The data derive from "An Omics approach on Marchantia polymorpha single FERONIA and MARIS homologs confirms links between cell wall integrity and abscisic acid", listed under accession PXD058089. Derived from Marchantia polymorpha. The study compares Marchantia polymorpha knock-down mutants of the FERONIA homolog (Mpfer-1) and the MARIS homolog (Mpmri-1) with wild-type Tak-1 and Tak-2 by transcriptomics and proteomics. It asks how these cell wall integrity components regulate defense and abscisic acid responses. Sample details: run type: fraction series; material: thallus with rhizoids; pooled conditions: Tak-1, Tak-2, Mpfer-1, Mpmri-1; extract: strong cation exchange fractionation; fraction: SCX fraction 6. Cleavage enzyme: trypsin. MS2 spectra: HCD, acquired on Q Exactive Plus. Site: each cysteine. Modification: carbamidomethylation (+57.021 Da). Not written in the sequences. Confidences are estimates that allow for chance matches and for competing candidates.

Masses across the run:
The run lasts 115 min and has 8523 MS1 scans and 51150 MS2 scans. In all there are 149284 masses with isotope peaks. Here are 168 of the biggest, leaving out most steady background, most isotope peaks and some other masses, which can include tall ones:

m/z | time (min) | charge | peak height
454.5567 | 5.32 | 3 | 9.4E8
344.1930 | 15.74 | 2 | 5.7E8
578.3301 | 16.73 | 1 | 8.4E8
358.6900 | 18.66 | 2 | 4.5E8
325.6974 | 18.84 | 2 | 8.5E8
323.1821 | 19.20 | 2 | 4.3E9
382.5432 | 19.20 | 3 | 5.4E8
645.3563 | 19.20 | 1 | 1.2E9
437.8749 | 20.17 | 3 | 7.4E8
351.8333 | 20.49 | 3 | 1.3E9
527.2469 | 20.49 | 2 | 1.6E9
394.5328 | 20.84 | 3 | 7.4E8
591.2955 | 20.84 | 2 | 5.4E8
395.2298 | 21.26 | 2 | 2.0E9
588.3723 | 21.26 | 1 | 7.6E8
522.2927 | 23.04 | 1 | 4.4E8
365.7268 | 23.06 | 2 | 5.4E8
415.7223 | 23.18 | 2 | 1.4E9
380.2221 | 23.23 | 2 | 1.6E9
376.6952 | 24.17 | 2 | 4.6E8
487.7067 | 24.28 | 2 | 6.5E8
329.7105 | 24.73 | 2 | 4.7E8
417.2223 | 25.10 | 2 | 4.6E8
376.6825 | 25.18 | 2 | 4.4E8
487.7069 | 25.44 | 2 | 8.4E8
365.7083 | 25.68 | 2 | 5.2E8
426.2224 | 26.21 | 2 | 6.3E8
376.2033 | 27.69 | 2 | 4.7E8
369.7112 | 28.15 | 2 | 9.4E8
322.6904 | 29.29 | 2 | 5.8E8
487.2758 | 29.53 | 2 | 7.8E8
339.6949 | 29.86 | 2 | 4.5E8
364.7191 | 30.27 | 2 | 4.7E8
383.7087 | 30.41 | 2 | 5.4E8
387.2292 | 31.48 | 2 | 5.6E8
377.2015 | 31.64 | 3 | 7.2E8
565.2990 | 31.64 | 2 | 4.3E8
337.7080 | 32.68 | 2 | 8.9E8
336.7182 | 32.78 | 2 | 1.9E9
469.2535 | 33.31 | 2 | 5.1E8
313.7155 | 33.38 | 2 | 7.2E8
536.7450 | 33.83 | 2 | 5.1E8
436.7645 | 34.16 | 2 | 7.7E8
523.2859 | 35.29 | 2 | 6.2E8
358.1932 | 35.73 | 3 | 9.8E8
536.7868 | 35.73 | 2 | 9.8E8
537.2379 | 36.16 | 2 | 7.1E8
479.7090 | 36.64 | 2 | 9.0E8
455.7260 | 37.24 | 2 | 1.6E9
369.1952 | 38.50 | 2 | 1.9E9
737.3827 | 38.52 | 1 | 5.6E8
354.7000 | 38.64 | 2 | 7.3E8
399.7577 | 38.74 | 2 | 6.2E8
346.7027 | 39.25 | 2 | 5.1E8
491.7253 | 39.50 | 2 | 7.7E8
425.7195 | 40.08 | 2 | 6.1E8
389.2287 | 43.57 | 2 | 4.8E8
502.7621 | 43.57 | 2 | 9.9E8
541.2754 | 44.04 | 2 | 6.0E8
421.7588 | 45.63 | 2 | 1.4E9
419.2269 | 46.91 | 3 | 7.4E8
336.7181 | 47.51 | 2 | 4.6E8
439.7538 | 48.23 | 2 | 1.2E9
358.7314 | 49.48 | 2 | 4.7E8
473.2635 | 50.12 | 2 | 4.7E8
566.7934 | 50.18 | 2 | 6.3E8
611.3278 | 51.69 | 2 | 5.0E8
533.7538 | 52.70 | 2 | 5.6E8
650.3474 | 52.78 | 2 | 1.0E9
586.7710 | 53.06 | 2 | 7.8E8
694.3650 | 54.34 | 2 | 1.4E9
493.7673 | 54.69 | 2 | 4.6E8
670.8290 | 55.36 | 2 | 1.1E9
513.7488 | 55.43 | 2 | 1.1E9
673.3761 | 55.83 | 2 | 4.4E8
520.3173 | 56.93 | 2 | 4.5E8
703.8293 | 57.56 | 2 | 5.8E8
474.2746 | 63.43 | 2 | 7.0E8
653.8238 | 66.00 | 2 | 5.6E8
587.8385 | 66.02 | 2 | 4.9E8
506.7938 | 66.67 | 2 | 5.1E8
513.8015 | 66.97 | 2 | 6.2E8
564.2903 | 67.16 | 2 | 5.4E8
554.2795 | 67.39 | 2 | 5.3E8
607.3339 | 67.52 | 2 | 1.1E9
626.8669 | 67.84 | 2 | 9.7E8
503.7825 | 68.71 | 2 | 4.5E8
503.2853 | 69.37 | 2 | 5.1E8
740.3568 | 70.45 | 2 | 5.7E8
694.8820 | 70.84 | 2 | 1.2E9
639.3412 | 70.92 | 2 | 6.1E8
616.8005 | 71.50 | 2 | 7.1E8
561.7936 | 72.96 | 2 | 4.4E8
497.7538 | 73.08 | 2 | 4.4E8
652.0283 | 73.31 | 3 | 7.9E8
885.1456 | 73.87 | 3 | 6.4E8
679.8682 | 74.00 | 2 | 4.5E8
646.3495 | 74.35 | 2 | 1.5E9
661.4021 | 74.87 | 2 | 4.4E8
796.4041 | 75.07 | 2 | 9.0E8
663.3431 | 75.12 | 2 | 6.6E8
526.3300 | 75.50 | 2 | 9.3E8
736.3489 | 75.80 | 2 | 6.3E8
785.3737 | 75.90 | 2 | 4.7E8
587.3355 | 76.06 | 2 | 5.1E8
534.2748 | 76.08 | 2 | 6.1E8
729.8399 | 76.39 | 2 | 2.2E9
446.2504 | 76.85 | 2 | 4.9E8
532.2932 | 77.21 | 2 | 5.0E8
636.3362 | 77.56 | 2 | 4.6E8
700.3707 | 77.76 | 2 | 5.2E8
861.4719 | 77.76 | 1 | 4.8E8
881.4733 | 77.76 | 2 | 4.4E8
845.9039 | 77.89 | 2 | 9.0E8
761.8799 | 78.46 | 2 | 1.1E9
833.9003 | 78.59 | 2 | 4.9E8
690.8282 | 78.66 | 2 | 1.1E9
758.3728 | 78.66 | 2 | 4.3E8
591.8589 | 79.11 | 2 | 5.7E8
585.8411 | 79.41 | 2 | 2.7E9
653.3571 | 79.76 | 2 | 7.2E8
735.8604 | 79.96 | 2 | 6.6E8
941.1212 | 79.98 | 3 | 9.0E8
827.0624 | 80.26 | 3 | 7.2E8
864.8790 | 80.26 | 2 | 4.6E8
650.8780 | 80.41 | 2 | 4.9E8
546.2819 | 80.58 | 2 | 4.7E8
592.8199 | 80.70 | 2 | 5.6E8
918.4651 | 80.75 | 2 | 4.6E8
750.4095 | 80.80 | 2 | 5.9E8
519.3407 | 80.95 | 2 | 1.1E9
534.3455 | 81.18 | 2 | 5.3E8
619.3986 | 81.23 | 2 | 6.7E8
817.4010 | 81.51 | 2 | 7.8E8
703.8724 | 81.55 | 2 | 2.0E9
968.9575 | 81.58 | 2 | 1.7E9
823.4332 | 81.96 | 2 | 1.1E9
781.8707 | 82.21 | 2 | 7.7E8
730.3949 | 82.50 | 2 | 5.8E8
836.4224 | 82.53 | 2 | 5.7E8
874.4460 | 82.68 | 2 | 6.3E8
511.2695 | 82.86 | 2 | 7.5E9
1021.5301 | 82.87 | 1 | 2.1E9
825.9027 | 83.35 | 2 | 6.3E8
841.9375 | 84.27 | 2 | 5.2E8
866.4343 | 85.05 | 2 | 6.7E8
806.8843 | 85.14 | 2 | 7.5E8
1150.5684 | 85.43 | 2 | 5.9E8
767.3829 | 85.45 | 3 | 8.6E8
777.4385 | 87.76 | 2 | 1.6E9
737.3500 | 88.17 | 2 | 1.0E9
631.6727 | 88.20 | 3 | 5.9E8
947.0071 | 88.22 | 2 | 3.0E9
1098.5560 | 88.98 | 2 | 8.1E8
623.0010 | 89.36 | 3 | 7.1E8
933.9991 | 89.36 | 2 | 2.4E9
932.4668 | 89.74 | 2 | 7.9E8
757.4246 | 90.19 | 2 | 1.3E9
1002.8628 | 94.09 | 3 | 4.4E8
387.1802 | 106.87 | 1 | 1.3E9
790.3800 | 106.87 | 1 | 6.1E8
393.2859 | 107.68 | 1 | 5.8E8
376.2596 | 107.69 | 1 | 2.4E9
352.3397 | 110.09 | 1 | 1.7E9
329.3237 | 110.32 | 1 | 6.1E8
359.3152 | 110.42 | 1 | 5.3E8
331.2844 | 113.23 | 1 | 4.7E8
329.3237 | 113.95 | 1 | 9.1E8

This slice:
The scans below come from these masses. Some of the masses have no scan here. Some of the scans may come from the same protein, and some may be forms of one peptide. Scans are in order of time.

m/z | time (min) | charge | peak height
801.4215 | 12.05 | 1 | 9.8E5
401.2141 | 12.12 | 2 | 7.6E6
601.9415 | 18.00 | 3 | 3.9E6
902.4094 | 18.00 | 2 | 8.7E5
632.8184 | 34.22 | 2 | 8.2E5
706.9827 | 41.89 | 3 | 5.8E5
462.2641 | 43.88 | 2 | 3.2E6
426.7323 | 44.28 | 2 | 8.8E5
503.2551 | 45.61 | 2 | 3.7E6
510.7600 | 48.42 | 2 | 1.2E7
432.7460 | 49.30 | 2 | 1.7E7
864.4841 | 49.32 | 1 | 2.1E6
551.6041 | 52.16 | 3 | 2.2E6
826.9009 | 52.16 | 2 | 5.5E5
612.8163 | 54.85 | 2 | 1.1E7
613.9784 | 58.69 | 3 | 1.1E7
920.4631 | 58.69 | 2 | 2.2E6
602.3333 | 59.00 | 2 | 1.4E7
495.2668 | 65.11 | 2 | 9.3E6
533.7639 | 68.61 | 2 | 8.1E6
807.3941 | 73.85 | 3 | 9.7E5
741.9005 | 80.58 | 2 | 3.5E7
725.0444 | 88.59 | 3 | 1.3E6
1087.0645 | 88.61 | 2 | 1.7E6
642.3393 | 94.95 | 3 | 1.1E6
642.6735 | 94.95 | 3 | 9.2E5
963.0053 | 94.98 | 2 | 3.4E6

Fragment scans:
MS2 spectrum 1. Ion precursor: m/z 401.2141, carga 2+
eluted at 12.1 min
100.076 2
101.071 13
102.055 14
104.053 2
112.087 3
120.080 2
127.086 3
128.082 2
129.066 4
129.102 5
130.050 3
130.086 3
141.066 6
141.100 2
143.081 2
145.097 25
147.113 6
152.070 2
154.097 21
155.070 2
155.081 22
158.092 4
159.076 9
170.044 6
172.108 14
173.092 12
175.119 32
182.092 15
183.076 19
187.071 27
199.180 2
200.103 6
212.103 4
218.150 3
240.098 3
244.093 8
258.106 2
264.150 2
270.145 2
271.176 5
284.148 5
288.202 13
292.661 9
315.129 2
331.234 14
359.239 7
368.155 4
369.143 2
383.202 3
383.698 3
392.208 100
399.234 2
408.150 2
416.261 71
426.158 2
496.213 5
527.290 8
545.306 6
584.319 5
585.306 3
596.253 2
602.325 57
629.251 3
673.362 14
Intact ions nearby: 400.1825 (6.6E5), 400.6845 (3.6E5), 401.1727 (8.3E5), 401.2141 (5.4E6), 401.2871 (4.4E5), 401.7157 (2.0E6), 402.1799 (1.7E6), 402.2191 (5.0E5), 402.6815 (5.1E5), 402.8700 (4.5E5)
Possible sequences:
1) QAGEGALR 0.99
Matched peaks:
m/z 175.119: y1
m/z 288.202: y2
m/z 359.239: y3
m/z 416.261: y4
m/z 545.306: y5
m/z 602.325: y6
m/z 673.362: y7
m/z 200.103: b2
m/z 158.092: y1-NH3
m/z 271.176: y2-NH3
m/z 399.234: y4-NH3
m/z 527.290: y5-H2O
m/z 264.150: y5-H2O 2+
m/z 584.319: y6-H2O
m/z 292.661: y6-H2O 2+
m/z 182.092: b2-H2O
m/z 183.076: b2-NH3
m/z 240.098: b3-NH3
m/z 368.155: b4-H2O
m/z 369.143: b4-NH3
m/z 426.158: b5-NH3
m/z 496.213: b6-H2O
m/z 101.071: a1
m/z 172.108: a2
m/z 392.208: precursor-H2O 2+
m/z 129.066: AG internal
m/z 159.076: GE-CO internal
m/z 187.071: GE internal
m/z 244.093: GEG internal
m/z 258.106: AGE internal
m/z 315.129: AGEG internal
m/z 102.055: imm(E)
m/z 112.087: imm(R-NH3)

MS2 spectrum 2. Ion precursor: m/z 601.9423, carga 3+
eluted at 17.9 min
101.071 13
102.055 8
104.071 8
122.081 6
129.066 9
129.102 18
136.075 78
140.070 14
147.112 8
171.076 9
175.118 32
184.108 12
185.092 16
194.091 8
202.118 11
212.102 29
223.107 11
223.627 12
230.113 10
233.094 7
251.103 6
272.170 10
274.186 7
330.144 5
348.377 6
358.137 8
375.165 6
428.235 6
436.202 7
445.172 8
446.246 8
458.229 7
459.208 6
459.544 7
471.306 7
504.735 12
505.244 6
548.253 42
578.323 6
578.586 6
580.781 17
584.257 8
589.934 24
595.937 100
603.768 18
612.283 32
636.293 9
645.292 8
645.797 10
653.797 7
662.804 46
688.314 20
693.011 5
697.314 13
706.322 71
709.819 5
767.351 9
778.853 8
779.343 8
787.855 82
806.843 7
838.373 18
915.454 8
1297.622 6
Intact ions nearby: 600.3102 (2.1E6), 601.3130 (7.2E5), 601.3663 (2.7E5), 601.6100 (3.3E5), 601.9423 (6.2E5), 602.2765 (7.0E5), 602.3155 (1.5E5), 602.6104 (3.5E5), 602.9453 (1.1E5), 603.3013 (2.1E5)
Possible sequences:
1) QTYSTQSSTTSADRDR 0.99
Matched peaks:
m/z 175.118: y1
m/z 446.246: y3
m/z 223.627: y3 2+
m/z 504.735: y9 2+
m/z 548.253: y10 2+
m/z 612.283: y11 2+
m/z 662.804: y12 2+
m/z 706.322: y13 2+
m/z 787.855: y14 2+
m/z 838.373: y15 2+
m/z 230.113: b2
m/z 428.235: y3-H2O
m/z 603.768: y11-NH3 2+
m/z 653.797: y12-H2O 2+
m/z 697.314: y13-H2O 2+
m/z 778.853: y14-H2O 2+
m/z 779.343: y14-NH3 2+
m/z 212.102: b2-H2O
m/z 375.165: b3-H2O
m/z 806.843: b15-NH3 2+
m/z 101.071: a1
m/z 202.118: a2
m/z 595.937: precursor-H2O 3+
m/z 223.107: YS-CO internal
m/z 251.103: YS internal
m/z 136.075: imm(Y)

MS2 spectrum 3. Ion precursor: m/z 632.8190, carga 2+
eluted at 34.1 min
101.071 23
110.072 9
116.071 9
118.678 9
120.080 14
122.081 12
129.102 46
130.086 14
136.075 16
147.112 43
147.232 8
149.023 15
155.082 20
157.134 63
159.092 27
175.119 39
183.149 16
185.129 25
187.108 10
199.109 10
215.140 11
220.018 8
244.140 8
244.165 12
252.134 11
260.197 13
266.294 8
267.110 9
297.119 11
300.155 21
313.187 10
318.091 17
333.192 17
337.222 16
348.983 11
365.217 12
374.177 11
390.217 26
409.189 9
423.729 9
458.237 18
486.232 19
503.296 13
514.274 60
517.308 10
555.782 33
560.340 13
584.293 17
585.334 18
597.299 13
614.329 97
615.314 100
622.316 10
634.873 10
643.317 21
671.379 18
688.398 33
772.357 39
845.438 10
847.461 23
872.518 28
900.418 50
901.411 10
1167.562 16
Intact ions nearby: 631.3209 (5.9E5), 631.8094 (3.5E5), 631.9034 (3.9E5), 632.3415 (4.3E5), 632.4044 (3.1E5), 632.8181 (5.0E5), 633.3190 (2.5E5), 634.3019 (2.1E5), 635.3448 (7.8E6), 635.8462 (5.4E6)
Possible sequences:
1) PGPLQEEPGGQR 0.99
Matched peaks:
m/z 175.119: y1
m/z 514.274: y5
m/z 643.317: y6
m/z 772.357: y7
m/z 900.418: y8
m/z 555.782: y10 2+
m/z 1167.562: y11
m/z 584.293: y11 2+
m/z 155.082: b2
m/z 252.134: b3
m/z 365.217: b4
m/z 622.316: b6
m/z 337.222: a4
m/z 101.071: imm(Q)

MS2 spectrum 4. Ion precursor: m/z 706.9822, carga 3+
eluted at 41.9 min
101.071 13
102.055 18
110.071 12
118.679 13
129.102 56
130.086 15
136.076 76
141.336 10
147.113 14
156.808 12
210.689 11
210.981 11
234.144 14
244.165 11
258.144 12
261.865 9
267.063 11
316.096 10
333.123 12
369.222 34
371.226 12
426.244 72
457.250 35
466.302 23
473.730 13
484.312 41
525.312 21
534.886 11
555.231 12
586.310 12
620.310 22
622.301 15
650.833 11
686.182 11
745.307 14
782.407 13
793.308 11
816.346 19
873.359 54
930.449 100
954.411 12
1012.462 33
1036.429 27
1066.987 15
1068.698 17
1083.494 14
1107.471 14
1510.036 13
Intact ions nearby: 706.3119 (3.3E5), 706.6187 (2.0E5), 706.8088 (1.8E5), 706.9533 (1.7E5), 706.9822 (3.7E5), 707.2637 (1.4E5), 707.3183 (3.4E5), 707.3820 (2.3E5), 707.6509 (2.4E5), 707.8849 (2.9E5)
Possible sequences:
1) RDQEESAGYADDEQVGPPR 0.99
Matched peaks:
m/z 369.222: y3
m/z 426.244: y4
m/z 525.312: y5
m/z 782.407: y7
m/z 1012.462: y9
m/z 1083.494: y10
m/z 745.307: b6
m/z 816.346: b7
m/z 873.359: b8
m/z 1036.429: b9
m/z 1107.471: b10
m/z 101.071: imm(Q)
m/z 102.055: imm(E)
m/z 136.076: imm(Y)

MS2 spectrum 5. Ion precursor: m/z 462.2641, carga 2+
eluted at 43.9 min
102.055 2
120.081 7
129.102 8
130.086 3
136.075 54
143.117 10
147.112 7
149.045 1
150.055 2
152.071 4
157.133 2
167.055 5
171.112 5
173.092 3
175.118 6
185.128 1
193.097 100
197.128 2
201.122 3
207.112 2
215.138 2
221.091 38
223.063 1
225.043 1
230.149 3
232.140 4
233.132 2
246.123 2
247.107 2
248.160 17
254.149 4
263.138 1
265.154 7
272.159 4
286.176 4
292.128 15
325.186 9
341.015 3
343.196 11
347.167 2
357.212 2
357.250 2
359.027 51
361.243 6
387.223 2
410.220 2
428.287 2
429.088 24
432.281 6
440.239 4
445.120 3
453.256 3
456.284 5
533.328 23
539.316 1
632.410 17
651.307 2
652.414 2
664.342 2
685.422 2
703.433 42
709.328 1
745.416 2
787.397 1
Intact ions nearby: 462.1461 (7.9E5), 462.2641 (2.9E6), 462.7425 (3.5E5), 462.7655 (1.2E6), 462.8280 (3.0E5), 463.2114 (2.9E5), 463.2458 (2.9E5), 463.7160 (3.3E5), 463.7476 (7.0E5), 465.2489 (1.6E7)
Possible sequences:
1) GYAVTAITK 0.99
Matched peaks:
m/z 147.112: y1
m/z 248.160: y2
m/z 361.243: y3
m/z 432.281: y4
m/z 533.328: y5
m/z 703.433: y7
m/z 221.091: b2
m/z 292.128: b3
m/z 129.102: y1-H2O
m/z 130.086: y1-NH3
m/z 230.149: y2-H2O
m/z 685.422: y7-H2O
m/z 193.097: a2
m/z 453.256: precursor-H2O 2+
m/z 143.117: AV-CO internal
m/z 157.133: AI-CO internal
m/z 171.112: AV internal
m/z 173.092: TA internal
m/z 185.128: AI internal
m/z 197.128: IT-H2O internal
m/z 201.122: VT internal
m/z 215.138: IT internal
m/z 254.149: AVT-H2O internal
m/z 272.159: AVT internal
m/z 286.176: TAI internal
m/z 343.196: AVTA internal
m/z 387.223: TAIT internal
m/z 136.075: imm(Y)

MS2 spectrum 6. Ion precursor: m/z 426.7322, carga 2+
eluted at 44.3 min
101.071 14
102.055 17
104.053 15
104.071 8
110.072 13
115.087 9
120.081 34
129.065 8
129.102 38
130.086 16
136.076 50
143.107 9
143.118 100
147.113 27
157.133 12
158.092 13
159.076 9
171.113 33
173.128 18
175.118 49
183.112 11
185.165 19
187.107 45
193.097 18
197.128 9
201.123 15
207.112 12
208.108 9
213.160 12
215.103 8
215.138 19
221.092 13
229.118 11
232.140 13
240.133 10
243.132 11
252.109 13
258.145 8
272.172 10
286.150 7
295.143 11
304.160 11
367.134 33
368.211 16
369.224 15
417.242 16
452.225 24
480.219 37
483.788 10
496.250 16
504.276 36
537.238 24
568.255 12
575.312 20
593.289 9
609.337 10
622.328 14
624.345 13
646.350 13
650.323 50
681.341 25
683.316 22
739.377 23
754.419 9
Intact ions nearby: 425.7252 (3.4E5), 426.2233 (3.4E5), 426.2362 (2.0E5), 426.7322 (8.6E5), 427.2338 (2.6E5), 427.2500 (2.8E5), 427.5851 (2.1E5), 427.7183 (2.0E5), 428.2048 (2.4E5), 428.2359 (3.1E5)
Possible sequences: unassigned

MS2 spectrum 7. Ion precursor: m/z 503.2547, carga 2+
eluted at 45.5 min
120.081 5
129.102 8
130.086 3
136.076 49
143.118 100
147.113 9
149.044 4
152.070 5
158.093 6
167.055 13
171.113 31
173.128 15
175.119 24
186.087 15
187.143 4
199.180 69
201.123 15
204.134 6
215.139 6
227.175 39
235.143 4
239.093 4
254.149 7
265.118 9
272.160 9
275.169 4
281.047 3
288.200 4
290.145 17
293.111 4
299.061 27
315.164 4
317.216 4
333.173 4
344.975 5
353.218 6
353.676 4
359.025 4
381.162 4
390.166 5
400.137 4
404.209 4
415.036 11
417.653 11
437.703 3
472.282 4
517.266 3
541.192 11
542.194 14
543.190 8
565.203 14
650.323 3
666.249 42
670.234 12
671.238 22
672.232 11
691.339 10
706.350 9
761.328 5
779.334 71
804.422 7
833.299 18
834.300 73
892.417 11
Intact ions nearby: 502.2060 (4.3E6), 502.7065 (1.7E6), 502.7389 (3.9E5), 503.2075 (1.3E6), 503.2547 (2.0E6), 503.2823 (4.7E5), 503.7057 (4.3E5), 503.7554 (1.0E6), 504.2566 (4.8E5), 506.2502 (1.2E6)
Possible sequences:
1) LLLTCDDR 0.99
Matched peaks:
m/z 175.119: y1
m/z 290.145: y2
m/z 565.203: y4
m/z 666.249: y5
m/z 779.334: y6
m/z 390.166: y6 2+
m/z 892.417: y7
m/z 227.175: b2
m/z 158.093: y1-NH3
m/z 761.328: y6-H2O
m/z 381.162: y6-H2O 2+
m/z 437.703: y7-H2O 2+
m/z 199.180: a2

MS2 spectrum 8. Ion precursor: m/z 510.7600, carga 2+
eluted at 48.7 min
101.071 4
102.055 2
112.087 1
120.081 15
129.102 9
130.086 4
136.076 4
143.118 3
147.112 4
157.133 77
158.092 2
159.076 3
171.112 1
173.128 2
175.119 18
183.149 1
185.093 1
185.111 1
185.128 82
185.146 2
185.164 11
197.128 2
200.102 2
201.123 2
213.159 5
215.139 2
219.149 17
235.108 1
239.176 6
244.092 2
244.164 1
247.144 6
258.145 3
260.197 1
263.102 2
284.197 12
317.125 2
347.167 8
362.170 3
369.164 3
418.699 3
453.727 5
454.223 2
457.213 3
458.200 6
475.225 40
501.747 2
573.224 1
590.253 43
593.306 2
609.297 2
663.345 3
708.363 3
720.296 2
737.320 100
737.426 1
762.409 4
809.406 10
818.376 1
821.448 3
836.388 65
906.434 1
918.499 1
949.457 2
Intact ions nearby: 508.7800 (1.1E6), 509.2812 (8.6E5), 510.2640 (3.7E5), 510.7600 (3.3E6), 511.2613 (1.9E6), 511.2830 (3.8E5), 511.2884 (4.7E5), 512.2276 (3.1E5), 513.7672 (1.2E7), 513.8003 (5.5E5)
Possible sequences:
1) ALVFDQGDR 0.99
Matched peaks:
m/z 175.119: y1
m/z 347.167: y3
m/z 475.225: y4
m/z 590.253: y5
m/z 737.320: y6
m/z 369.164: y6 2+
m/z 836.388: y7
m/z 418.699: y7 2+
m/z 185.128: b2
m/z 284.197: b3
m/z 158.092: y1-NH3
m/z 457.213: y4-H2O
m/z 458.200: y4-NH3
m/z 573.224: y5-NH3
m/z 720.296: y6-NH3
m/z 818.376: y7-H2O
m/z 157.133: a2
m/z 185.164: LV-CO internal
m/z 213.159: LV internal
m/z 219.149: VF-CO internal
m/z 235.108: FD-CO internal
m/z 244.092: DQ internal
m/z 247.144: VF internal
m/z 263.102: FD internal
m/z 362.170: VFD internal
m/z 101.071: imm(Q)
m/z 112.087: imm(R-NH3)
m/z 120.081: imm(F)

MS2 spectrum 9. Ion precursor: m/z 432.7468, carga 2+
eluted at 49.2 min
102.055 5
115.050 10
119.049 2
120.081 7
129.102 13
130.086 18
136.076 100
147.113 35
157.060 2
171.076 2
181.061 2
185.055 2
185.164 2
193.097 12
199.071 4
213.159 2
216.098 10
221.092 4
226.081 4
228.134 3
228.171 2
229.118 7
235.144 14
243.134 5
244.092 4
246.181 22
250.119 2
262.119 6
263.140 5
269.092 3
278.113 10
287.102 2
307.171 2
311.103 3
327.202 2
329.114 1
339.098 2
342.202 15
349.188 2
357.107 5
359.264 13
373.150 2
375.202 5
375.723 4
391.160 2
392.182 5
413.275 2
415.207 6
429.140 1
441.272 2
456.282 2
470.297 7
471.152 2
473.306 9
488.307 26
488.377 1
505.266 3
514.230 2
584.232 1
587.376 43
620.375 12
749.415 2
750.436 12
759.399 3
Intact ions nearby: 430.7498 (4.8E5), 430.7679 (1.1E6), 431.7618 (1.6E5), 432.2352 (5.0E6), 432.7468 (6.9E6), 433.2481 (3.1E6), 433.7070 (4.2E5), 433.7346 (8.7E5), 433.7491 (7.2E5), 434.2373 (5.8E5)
Possible sequences:
1) GGYVELVK 0.99
Matched peaks:
m/z 147.113: y1
m/z 246.181: y2
m/z 359.264: y3
m/z 488.307: y4
m/z 587.376: y5
m/z 750.436: y6
m/z 375.723: y6 2+
m/z 115.050: b2
m/z 278.113: b3
m/z 129.102: y1-H2O
m/z 130.086: y1-NH3
m/z 228.171: y2-H2O
m/z 470.297: y4-H2O
m/z 250.119: a3
m/z 185.164: LV-CO internal
m/z 193.097: GY-CO internal
m/z 213.159: LV internal
m/z 221.092: GY internal
m/z 229.118: VE internal
m/z 235.144: YV-CO internal
m/z 243.134: EL internal
m/z 263.140: YV internal
m/z 342.202: VEL internal
m/z 392.182: YVE internal
m/z 441.272: VELV internal
m/z 505.266: YVEL internal
m/z 102.055: imm(E)
m/z 136.076: imm(Y)

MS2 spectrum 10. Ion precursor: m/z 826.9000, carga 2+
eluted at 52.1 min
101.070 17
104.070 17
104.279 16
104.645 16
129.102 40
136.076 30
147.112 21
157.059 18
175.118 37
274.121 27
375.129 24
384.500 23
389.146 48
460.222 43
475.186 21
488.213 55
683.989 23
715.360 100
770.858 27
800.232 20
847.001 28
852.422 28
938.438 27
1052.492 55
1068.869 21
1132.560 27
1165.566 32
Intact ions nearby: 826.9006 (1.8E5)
Possible sequences:
1) LCDVIEAHPADDAVK 0.99
Matched peaks:
m/z 147.112: y1
m/z 715.360: y7
m/z 852.422: y8
m/z 1052.492: y10
m/z 1165.566: y11
m/z 274.121: b2
m/z 389.146: b3
m/z 488.213: b4
m/z 938.438: b8
m/z 129.102: y1-H2O
m/z 460.222: a4
m/z 375.129: CDV internal

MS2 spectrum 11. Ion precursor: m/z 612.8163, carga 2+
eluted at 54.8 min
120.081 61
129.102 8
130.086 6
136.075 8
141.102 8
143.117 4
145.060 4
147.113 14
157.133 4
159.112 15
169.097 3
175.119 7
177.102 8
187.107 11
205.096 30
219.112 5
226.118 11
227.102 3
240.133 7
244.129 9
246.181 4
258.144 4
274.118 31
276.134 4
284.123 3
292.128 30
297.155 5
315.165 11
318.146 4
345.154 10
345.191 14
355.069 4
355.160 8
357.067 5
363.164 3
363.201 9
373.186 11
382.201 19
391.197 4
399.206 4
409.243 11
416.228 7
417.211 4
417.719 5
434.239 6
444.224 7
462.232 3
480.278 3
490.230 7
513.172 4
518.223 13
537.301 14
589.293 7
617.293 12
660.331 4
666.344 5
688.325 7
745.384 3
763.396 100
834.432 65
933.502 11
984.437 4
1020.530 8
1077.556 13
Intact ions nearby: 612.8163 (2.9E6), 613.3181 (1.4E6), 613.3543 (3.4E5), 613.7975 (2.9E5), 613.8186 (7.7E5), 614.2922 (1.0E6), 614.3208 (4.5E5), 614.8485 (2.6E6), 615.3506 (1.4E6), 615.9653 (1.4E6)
Possible sequences:
1) FGSVAPEGAYVK 0.99
Matched peaks:
m/z 147.113: y1
m/z 246.181: y2
m/z 409.243: y3
m/z 480.278: y4
m/z 537.301: y5
m/z 666.344: y6
m/z 763.396: y7
m/z 382.201: y7 2+
m/z 834.432: y8
m/z 417.719: y8 2+
m/z 933.502: y9
m/z 1020.530: y10
m/z 1077.556: y11
m/z 205.096: b2
m/z 292.128: b3
m/z 391.197: b4
m/z 462.232: b5
m/z 688.325: b7
m/z 129.102: y1-H2O
m/z 130.086: y1-NH3
m/z 745.384: y7-H2O
m/z 274.118: b3-H2O
m/z 373.186: b4-H2O
m/z 444.224: b5-H2O
m/z 177.102: a2
m/z 363.201: a4
m/z 434.239: a5
m/z 660.331: a7
m/z 141.102: AP-CO internal
m/z 145.060: GS internal
m/z 159.112: SV-CO internal
m/z 169.097: AP internal
m/z 187.107: SV internal
m/z 226.118: GSV-H2O internal
m/z 227.102: PE internal
m/z 240.133: SVA-H2O internal
m/z 244.129: GSV internal
m/z 258.144: SVA internal
m/z 284.123: PEG internal
m/z 315.165: GSVA internal
m/z 355.160: APEG internal
m/z 518.223: PEGAY internal
m/z 617.293: PEGAYV internal
m/z 120.081: imm(F)
m/z 136.075: imm(Y)

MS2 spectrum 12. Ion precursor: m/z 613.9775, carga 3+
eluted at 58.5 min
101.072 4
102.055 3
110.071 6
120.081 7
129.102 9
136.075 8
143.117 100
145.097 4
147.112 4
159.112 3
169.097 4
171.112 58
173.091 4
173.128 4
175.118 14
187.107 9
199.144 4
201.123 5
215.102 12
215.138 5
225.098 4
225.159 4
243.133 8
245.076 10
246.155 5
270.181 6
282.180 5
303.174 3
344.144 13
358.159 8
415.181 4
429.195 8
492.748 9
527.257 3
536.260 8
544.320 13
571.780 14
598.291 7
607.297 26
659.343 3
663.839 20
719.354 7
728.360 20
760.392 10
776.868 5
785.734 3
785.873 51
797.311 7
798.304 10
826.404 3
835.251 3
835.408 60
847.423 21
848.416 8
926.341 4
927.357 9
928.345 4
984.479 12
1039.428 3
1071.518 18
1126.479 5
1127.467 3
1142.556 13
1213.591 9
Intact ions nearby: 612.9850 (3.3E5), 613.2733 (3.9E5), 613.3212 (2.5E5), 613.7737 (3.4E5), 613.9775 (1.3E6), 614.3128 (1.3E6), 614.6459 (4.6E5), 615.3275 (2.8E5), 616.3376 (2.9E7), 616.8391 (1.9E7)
Possible sequences:
1) AVVDELAASHSTDLQQR 0.99
Matched peaks:
m/z 175.118: y1
m/z 303.174: y2
m/z 544.320: y4
m/z 659.343: y5
m/z 760.392: y6
m/z 847.423: y7
m/z 984.479: y8
m/z 492.748: y8 2+
m/z 1071.518: y9
m/z 536.260: y9 2+
m/z 1142.556: y10
m/z 571.780: y10 2+
m/z 1213.591: y11
m/z 607.297: y11 2+
m/z 663.839: y12 2+
m/z 728.360: y13 2+
m/z 785.873: y14 2+
m/z 835.408: y15 2+
m/z 171.112: b2
m/z 270.181: b3
m/z 527.257: y9-H2O 2+
m/z 598.291: y11-H2O 2+
m/z 719.354: y13-H2O 2+
m/z 776.868: y14-H2O 2+
m/z 826.404: y15-H2O 2+
m/z 143.117: a2
m/z 187.107: VD-CO internal
m/z 199.144: VV internal
m/z 215.102: VD internal
m/z 215.138: EL-CO internal
m/z 225.098: SH internal
m/z 243.133: EL internal
m/z 245.076: DE internal
m/z 344.144: VDE internal
m/z 358.159: DEL internal
m/z 429.195: DELA internal
m/z 101.072: imm(Q)
m/z 102.055: imm(E)
m/z 110.071: imm(H)

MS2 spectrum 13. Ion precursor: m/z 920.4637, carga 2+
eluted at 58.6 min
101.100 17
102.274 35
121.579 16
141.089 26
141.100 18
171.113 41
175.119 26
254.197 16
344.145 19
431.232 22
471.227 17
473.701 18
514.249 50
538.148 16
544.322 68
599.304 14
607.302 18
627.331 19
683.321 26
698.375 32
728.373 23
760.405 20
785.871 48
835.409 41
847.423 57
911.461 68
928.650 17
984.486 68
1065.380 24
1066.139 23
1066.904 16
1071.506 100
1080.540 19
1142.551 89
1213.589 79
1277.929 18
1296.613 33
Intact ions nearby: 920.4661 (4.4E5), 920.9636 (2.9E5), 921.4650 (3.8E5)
Same neutral mass as scan 12, in a different charge state and at about the same time. Shared peaks include scan 12's y8, y9, y10, y11, y11 2+, y13 2+, y14 2+ and y15 2+.
Possible sequences:
1) AVVDELAASHSTDLQQR 0.99
Matched peaks:
m/z 175.119: y1
m/z 431.232: y3
m/z 544.322: y4
m/z 760.405: y6
m/z 847.423: y7
m/z 984.486: y8
m/z 1071.506: y9
m/z 1142.551: y10
m/z 1213.589: y11
m/z 607.302: y11 2+
m/z 728.373: y13 2+
m/z 785.871: y14 2+
m/z 835.409: y15 2+
m/z 171.113: b2
m/z 514.249: b5
m/z 627.331: b6
m/z 698.375: b7
m/z 1080.540: b11
m/z 1296.613: b13
m/z 911.461: precursor-H2O 2+
m/z 344.145: VDE internal

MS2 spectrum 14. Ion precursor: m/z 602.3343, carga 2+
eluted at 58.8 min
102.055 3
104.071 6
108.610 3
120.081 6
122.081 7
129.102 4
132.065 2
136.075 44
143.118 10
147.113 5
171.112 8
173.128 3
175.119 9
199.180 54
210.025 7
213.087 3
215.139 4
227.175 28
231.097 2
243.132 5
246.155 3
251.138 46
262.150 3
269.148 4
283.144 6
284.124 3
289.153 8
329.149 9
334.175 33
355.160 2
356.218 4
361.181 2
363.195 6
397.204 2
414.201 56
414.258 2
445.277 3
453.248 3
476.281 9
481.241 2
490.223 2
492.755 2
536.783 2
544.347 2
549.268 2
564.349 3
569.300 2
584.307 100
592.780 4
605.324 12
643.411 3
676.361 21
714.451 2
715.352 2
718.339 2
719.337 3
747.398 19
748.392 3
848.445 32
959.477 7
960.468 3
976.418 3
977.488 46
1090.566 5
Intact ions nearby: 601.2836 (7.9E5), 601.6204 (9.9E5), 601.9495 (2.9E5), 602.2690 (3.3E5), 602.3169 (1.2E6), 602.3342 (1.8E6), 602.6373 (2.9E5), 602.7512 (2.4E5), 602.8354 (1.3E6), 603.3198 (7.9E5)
Possible sequences:
1) LLETAAEITSR 0.99
Matched peaks:
m/z 175.119: y1
m/z 262.150: y2
m/z 363.195: y3
m/z 476.281: y4
m/z 605.324: y5
m/z 676.361: y6
m/z 747.398: y7
m/z 848.445: y8
m/z 977.488: y9
m/z 1090.566: y10
m/z 227.175: b2
m/z 356.218: b3
m/z 959.477: y9-H2O
m/z 960.468: y9-NH3
m/z 536.783: y10-H2O 2+
m/z 199.180: a2
m/z 102.055: imm(E)

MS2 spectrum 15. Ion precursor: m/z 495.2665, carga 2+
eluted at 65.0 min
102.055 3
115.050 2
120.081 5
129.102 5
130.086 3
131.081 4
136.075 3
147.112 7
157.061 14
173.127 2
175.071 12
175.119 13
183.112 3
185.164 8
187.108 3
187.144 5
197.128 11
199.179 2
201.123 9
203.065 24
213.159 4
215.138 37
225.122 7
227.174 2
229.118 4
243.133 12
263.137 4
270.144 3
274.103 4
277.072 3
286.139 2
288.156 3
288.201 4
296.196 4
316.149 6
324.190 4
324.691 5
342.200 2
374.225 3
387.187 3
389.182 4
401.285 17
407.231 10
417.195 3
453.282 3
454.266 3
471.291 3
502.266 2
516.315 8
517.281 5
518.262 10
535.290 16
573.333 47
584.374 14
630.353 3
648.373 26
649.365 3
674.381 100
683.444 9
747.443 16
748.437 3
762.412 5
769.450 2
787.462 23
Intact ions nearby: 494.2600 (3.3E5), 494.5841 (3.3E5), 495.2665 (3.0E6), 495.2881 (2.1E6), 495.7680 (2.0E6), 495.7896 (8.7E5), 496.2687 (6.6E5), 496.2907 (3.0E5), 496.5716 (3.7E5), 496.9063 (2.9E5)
Possible sequences:
1) SDITGDLLR 0.99
Matched peaks:
m/z 175.119: y1
m/z 288.201: y2
m/z 401.285: y3
m/z 516.315: y4
m/z 573.333: y5
m/z 674.381: y6
m/z 787.462: y7
m/z 203.065: b2
m/z 316.149: b3
m/z 417.195: b4
m/z 769.450: y7-H2O
m/z 175.071: a2
m/z 288.156: a3
m/z 187.144: IT-CO internal
m/z 197.128: IT-H2O internal
m/z 199.179: LL-CO internal
m/z 201.123: DI-CO internal
m/z 215.138: IT internal
m/z 227.174: LL internal
m/z 229.118: DI internal
m/z 274.103: TGD internal
m/z 286.139: GDL internal
m/z 387.187: DITG internal
Apparently also in the isolation window: ELVLQM[Oxidation]LK/2 at m/z 495.29, with y1 147.112, b2 243.133, b3 342.200, y3 407.231, y4 535.290, y5 648.373, y6 747.443

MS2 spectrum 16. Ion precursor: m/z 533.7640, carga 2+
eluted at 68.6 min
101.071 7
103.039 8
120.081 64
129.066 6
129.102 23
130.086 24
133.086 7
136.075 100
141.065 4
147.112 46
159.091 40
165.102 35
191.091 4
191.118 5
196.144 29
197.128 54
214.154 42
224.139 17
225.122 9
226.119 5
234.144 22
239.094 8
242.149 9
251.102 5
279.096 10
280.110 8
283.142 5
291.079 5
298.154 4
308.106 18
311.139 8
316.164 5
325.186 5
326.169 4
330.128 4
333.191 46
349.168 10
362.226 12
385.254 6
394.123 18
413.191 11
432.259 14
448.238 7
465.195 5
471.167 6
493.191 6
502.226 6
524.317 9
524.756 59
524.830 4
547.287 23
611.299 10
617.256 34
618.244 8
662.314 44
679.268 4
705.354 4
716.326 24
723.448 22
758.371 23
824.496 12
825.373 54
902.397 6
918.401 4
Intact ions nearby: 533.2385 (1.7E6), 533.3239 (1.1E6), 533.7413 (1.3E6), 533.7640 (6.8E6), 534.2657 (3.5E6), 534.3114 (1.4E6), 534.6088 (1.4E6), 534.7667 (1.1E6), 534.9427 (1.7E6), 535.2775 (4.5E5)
Possible sequences:
1) QLYDDVWK 0.99
Matched peaks:
m/z 147.112: y1
m/z 333.191: y2
m/z 432.259: y3
m/z 547.287: y4
m/z 662.314: y5
m/z 825.373: y6
m/z 413.191: y6 2+
m/z 242.149: b2
m/z 129.102: y1-H2O
m/z 130.086: y1-NH3
m/z 316.164: y2-NH3
m/z 224.139: b2-H2O
m/z 225.122: b2-NH3
m/z 502.226: b4-H2O
m/z 617.256: b5-H2O
m/z 618.244: b5-NH3
m/z 716.326: b6-H2O
m/z 902.397: b7-H2O
m/z 101.071: a1
m/z 214.154: a2
m/z 524.756: precursor-H2O 2+
m/z 251.102: YD-CO internal
m/z 279.096: YD internal
m/z 330.128: DDV internal
m/z 394.123: YDD internal
m/z 493.191: YDDV internal
m/z 136.075: imm(Y)
m/z 159.091: imm(W)

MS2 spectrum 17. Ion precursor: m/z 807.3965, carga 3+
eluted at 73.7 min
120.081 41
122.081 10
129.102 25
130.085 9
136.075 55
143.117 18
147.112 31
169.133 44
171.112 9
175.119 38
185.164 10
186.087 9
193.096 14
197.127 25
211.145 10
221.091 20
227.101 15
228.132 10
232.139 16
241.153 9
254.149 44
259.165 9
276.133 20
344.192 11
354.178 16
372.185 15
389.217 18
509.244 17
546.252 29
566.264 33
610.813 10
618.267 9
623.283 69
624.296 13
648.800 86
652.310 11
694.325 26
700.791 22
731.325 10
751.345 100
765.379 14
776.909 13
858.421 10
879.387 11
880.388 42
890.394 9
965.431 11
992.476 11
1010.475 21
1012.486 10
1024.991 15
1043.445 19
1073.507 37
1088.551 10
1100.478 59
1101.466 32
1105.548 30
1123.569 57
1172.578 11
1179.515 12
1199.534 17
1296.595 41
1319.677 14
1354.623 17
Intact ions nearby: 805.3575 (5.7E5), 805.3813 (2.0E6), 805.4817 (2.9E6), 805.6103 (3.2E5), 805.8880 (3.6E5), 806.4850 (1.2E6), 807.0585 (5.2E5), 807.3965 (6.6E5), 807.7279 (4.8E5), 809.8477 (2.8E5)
Possible sequences:
1) GLGGSPPAQTSGIPVGYEGAGGGYGGR via the M+1 peak 0.99
Matched peaks:
m/z 175.119: y1
m/z 232.139: y2
m/z 509.244: y5
m/z 566.264: y6
m/z 623.283: y7
m/z 694.325: y8
m/z 751.345: y9
m/z 880.388: y10
m/z 1043.445: y11
m/z 1100.478: y12
m/z 1199.534: y13
m/z 1296.595: y14
m/z 648.800: y14 2+
m/z 171.112: b2
m/z 228.132: b3
m/z 372.185: b5
m/z 765.379: b9
m/z 1010.475: b12
m/z 1123.569: b13
m/z 1319.677: b15
m/z 1172.578: y26-H2O 2+
m/z 354.178: b5-H2O
m/z 992.476: b12-H2O
m/z 1105.548: b13-H2O
m/z 143.117: a2
m/z 344.192: a5
m/z 169.133: PV-CO internal
m/z 186.087: GAG internal
m/z 193.096: GY-CO internal
m/z 197.127: PV internal
m/z 211.145: IP internal
m/z 221.091: GY internal
m/z 254.149: PVG internal
m/z 546.252: PVGYE internal
m/z 136.075: imm(Y)

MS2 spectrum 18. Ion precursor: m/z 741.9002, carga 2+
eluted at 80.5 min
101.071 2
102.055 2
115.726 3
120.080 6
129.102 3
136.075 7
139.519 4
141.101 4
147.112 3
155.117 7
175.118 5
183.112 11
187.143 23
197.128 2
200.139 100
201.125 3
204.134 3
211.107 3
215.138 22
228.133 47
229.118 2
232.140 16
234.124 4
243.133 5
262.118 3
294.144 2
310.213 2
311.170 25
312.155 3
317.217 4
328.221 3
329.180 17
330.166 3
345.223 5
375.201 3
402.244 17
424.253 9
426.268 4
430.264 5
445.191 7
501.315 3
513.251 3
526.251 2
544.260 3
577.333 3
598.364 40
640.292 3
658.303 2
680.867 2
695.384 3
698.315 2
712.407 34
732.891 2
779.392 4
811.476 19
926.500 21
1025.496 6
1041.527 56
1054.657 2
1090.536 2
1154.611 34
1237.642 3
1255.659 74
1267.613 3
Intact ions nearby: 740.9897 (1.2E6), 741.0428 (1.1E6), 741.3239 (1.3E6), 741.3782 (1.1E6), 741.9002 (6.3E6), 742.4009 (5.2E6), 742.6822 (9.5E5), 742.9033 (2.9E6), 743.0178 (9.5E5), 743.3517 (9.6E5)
Possible sequences:
1) NITLDDVNPVGLGR 0.99
Matched peaks:
m/z 175.118: y1
m/z 232.140: y2
m/z 345.223: y3
m/z 402.244: y4
m/z 501.315: y5
m/z 598.364: y6
m/z 712.407: y7
m/z 811.476: y8
m/z 926.500: y9
m/z 1041.527: y10
m/z 1154.611: y11
m/z 1255.659: y12
m/z 228.133: b2
m/z 329.180: b3
m/z 695.384: y7-NH3
m/z 1237.642: y12-H2O
m/z 211.107: b2-NH3
m/z 311.170: b3-H2O
m/z 312.155: b3-NH3
m/z 424.253: b4-H2O
m/z 200.139: a2
m/z 732.891: precursor-H2O 2+
m/z 187.143: IT-CO internal
m/z 197.128: PV internal
m/z 215.138: IT internal
m/z 229.118: LD internal
m/z 310.213: ITL-H2O internal
m/z 328.221: ITL internal
m/z 330.166: TLD internal
m/z 445.191: TLDD internal

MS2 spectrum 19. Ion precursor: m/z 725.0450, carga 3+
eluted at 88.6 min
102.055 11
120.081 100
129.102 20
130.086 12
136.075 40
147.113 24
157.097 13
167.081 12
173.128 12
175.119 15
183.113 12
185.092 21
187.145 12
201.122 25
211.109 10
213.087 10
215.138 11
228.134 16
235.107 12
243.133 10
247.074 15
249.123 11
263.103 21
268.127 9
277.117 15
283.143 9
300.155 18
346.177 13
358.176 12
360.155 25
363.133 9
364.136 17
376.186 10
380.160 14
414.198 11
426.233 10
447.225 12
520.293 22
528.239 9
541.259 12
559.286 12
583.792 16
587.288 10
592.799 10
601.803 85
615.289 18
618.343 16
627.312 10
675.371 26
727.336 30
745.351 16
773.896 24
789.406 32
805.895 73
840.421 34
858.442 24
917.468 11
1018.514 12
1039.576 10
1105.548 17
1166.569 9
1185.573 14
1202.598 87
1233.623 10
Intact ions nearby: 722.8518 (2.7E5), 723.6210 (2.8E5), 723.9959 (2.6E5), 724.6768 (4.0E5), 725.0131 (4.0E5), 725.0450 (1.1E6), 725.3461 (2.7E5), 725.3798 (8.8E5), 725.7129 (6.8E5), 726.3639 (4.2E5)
Possible sequences:
1) MDLGGLGTLIPSTQNGPSSSLK 0.99
Matched peaks:
m/z 147.113: y1
m/z 618.343: y6
m/z 675.371: y7
m/z 789.406: y8
m/z 917.468: y9
m/z 1018.514: y10
m/z 1105.548: y11
m/z 1202.598: y12
m/z 601.803: y12 2+
m/z 247.074: b2
m/z 360.155: b3
m/z 587.288: b6
m/z 745.351: b8
m/z 858.442: b9
m/z 129.102: y1-H2O
m/z 130.086: y1-NH3
m/z 1185.573: y12-NH3
m/z 592.799: y12-H2O 2+
m/z 727.336: b8-H2O
m/z 840.421: b9-H2O
m/z 559.286: a6
m/z 228.134: LGG internal
m/z 414.198: PSTQ internal
m/z 528.239: PSTQN internal

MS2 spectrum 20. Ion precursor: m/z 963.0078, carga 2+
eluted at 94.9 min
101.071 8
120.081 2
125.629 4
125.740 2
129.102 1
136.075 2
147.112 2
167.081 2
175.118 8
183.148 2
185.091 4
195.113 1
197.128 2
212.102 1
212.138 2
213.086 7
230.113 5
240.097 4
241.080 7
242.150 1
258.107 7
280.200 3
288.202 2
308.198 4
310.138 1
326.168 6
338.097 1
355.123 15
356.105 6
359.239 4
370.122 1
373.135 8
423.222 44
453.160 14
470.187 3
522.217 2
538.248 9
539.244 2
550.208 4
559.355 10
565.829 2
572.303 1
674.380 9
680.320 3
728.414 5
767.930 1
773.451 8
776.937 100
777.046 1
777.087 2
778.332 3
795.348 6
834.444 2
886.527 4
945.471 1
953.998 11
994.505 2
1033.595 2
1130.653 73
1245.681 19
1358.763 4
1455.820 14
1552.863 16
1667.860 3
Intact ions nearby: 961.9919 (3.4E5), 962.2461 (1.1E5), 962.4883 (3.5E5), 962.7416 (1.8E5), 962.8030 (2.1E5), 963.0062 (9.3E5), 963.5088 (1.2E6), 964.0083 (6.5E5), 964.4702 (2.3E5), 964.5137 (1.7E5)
Possible sequences:
1) QEDPPLDPFLVDSLAIR 0.99
Matched peaks:
m/z 175.118: y1
m/z 288.202: y2
m/z 359.239: y3
m/z 559.355: y5
m/z 674.380: y6
m/z 773.451: y7
m/z 886.527: y8
m/z 1033.595: y9
m/z 1130.653: y10
m/z 565.829: y10 2+
m/z 1245.681: y11
m/z 1358.763: y12
m/z 1455.820: y13
m/z 728.414: y13 2+
m/z 1552.863: y14
m/z 776.937: y14 2+
m/z 834.444: y15 2+
m/z 258.107: b2
m/z 373.135: b3
m/z 470.187: b4
m/z 680.320: b6
m/z 795.348: b7
m/z 767.930: y14-H2O 2+
m/z 240.097: b2-H2O
m/z 241.080: b2-NH3
m/z 355.123: b3-H2O
m/z 356.105: b3-NH3
m/z 453.160: b4-NH3
m/z 550.208: b5-NH3
m/z 101.071: a1
m/z 230.113: a2
m/z 953.998: precursor-H2O 2+
m/z 185.091: DP-CO internal
m/z 195.113: PP internal
m/z 213.086: DP internal
m/z 308.198: PPL internal
m/z 310.138: DPP internal
m/z 326.168: PLD internal
m/z 423.222: DPPL internal
m/z 572.303: PFLVD internal
m/z 120.081: imm(F)

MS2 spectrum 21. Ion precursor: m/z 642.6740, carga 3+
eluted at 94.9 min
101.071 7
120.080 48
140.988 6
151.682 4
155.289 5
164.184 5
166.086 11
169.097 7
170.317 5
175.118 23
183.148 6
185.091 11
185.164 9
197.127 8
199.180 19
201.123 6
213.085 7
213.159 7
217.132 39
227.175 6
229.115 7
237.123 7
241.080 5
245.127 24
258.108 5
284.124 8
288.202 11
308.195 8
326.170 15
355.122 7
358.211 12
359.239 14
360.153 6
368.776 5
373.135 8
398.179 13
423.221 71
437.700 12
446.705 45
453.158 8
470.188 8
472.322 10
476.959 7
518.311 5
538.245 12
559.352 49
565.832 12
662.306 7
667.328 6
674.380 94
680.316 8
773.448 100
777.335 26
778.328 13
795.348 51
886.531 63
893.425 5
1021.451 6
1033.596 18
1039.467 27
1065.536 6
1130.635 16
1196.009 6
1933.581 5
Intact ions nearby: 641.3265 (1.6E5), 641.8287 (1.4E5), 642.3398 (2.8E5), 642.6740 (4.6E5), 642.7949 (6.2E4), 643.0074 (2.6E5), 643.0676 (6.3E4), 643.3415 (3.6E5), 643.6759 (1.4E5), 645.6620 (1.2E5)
Possible sequences:
1) QEDPPLDPFLVDSLAIR via the M+1 peak 0.99
Matched peaks:
m/z 175.118: y1
m/z 288.202: y2
m/z 359.239: y3
m/z 472.322: y4
m/z 559.352: y5
m/z 674.380: y6
m/z 773.448: y7
m/z 886.531: y8
m/z 1033.596: y9
m/z 565.832: y10 2+
m/z 258.108: b2
m/z 373.135: b3
m/z 470.188: b4
m/z 680.316: b6
m/z 795.348: b7
m/z 1039.467: b9
m/z 241.080: b2-NH3
m/z 355.122: b3-H2O
m/z 453.158: b4-NH3
m/z 662.306: b6-H2O
m/z 777.335: b7-H2O
m/z 778.328: b7-NH3
m/z 1021.451: b9-H2O
m/z 101.071: a1
m/z 185.091: DP-CO internal
m/z 185.164: LV-CO internal
m/z 201.123: SL internal
m/z 213.085: DP internal
m/z 213.159: LV internal
m/z 217.132: PF-CO internal
m/z 229.115: LD internal
m/z 245.127: PF internal
m/z 308.195: PPL internal
m/z 326.170: PLD internal
m/z 358.211: PFL internal
m/z 360.153: DPF internal
m/z 423.221: DPPL internal
m/z 120.080: imm(F)

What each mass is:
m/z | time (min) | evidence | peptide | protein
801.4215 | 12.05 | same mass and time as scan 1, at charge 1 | QAGEGALR | NAD(P)-binding domain-containing protein (A0A176VCK8)
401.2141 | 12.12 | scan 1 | QAGEGALR | NAD(P)-binding domain-containing protein (A0A176VCK8)
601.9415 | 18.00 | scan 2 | QTYSTQSSTTSADRDR | Clathrin/coatomer adaptor adaptin-like N-terminal domain-containing protein (A0AAF6B8C6)
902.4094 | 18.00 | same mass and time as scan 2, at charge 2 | QTYSTQSSTTSADRDR | Clathrin/coatomer adaptor adaptin-like N-terminal domain-containing protein (A0AAF6B8C6)
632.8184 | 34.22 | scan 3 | PGPLQEEPGGQR | NAD(P)-binding domain-containing protein (A0A176VCK8)
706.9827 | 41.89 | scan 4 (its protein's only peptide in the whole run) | RDQEESAGYADDEQVGPPR | Uncharacterized protein (A0A2R6X9H5) (rests on one peptide)
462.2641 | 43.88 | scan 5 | GYAVTAITK | Clathrin/coatomer adaptor adaptin-like N-terminal domain-containing protein (A0AAF6B8C6)
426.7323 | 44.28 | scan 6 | no label | -
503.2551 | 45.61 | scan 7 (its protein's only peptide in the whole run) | LLLTCDDR | C2 domain-containing protein (A0A2R6XGX5) (rests on one peptide)
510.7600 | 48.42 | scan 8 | ALVFDQGDR | NAD(P)-binding domain-containing protein (A0A176VCK8)
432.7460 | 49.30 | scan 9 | GGYVELVK | NAD(P)-binding domain-containing protein (A0A176VCK8)
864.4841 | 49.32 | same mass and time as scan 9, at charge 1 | GGYVELVK | NAD(P)-binding domain-containing protein (A0A176VCK8)
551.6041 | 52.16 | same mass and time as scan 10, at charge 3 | LCDVIEAHPADDAVK | Clathrin/coatomer adaptor adaptin-like N-terminal domain-containing protein (A0AAF6B8C6)
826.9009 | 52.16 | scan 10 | LCDVIEAHPADDAVK | Clathrin/coatomer adaptor adaptin-like N-terminal domain-containing protein (A0AAF6B8C6)
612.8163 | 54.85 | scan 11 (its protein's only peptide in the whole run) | FGSVAPEGAYVK | Bet v I/Major latex protein domain-containing protein (A0A176WIT6) (rests on one peptide)
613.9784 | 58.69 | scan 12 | AVVDELAASHSTDLQQR | Clathrin/coatomer adaptor adaptin-like N-terminal domain-containing protein (A0AAF6B8C6)
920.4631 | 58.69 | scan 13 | AVVDELAASHSTDLQQR | Clathrin/coatomer adaptor adaptin-like N-terminal domain-containing protein (A0AAF6B8C6)
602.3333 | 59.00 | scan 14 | LLETAAEITSR | Clathrin/coatomer adaptor adaptin-like N-terminal domain-containing protein (A0AAF6B8C6)
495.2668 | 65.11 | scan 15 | SDITGDLLR | NAD(P)-binding domain-containing protein (A0A176VCK8)
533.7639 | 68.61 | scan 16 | QLYDDVWK | NAD(P)-binding domain-containing protein (A0A176VCK8)
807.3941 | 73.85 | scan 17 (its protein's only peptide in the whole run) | GLGGSPPAQTSGIPVGYEGAGGGYGGR via the M+1 peak | Uncharacterized protein (A0A176VPM0) (rests on one peptide)
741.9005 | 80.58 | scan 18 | NITLDDVNPVGLGR | NAD(P)-binding domain-containing protein (A0A176VCK8)
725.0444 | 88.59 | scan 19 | MDLGGLGTLIPSTQNGPSSSLK | Clathrin/coatomer adaptor adaptin-like N-terminal domain-containing protein (A0AAF6B8C6)
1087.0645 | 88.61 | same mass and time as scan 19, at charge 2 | MDLGGLGTLIPSTQNGPSSSLK | Clathrin/coatomer adaptor adaptin-like N-terminal domain-containing protein (A0AAF6B8C6)
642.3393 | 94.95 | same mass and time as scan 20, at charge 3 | QEDPPLDPFLVDSLAIR | NAD(P)-binding domain-containing protein (A0A176VCK8)
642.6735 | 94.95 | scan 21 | QEDPPLDPFLVDSLAIR via the M+1 peak | NAD(P)-binding domain-containing protein (A0A176VCK8)
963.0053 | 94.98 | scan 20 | QEDPPLDPFLVDSLAIR | NAD(P)-binding domain-containing protein (A0A176VCK8)

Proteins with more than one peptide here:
- Scans 1, 3, 8, 9, 15, 16, 18, 20 and 21: 8 peptides of NAD(P)-binding domain-containing protein (AXG93_3810s1080, A0A176VCK8). These scans cover residues 215-228, 232-239, 351-359, 448-455, 525-541, 606-613 and 624-644 of its 712 residues.
- Scans 2, 5, 10, 12, 13, 14 and 19: 6 peptides of Clathrin/coatomer adaptor adaptin-like N-terminal domain-containing protein (Mp_4g10170, A0AAF6B8C6). These scans cover residues 310-320, 514-537, 557-573, 632-653 and 725-740 of its 991 residues.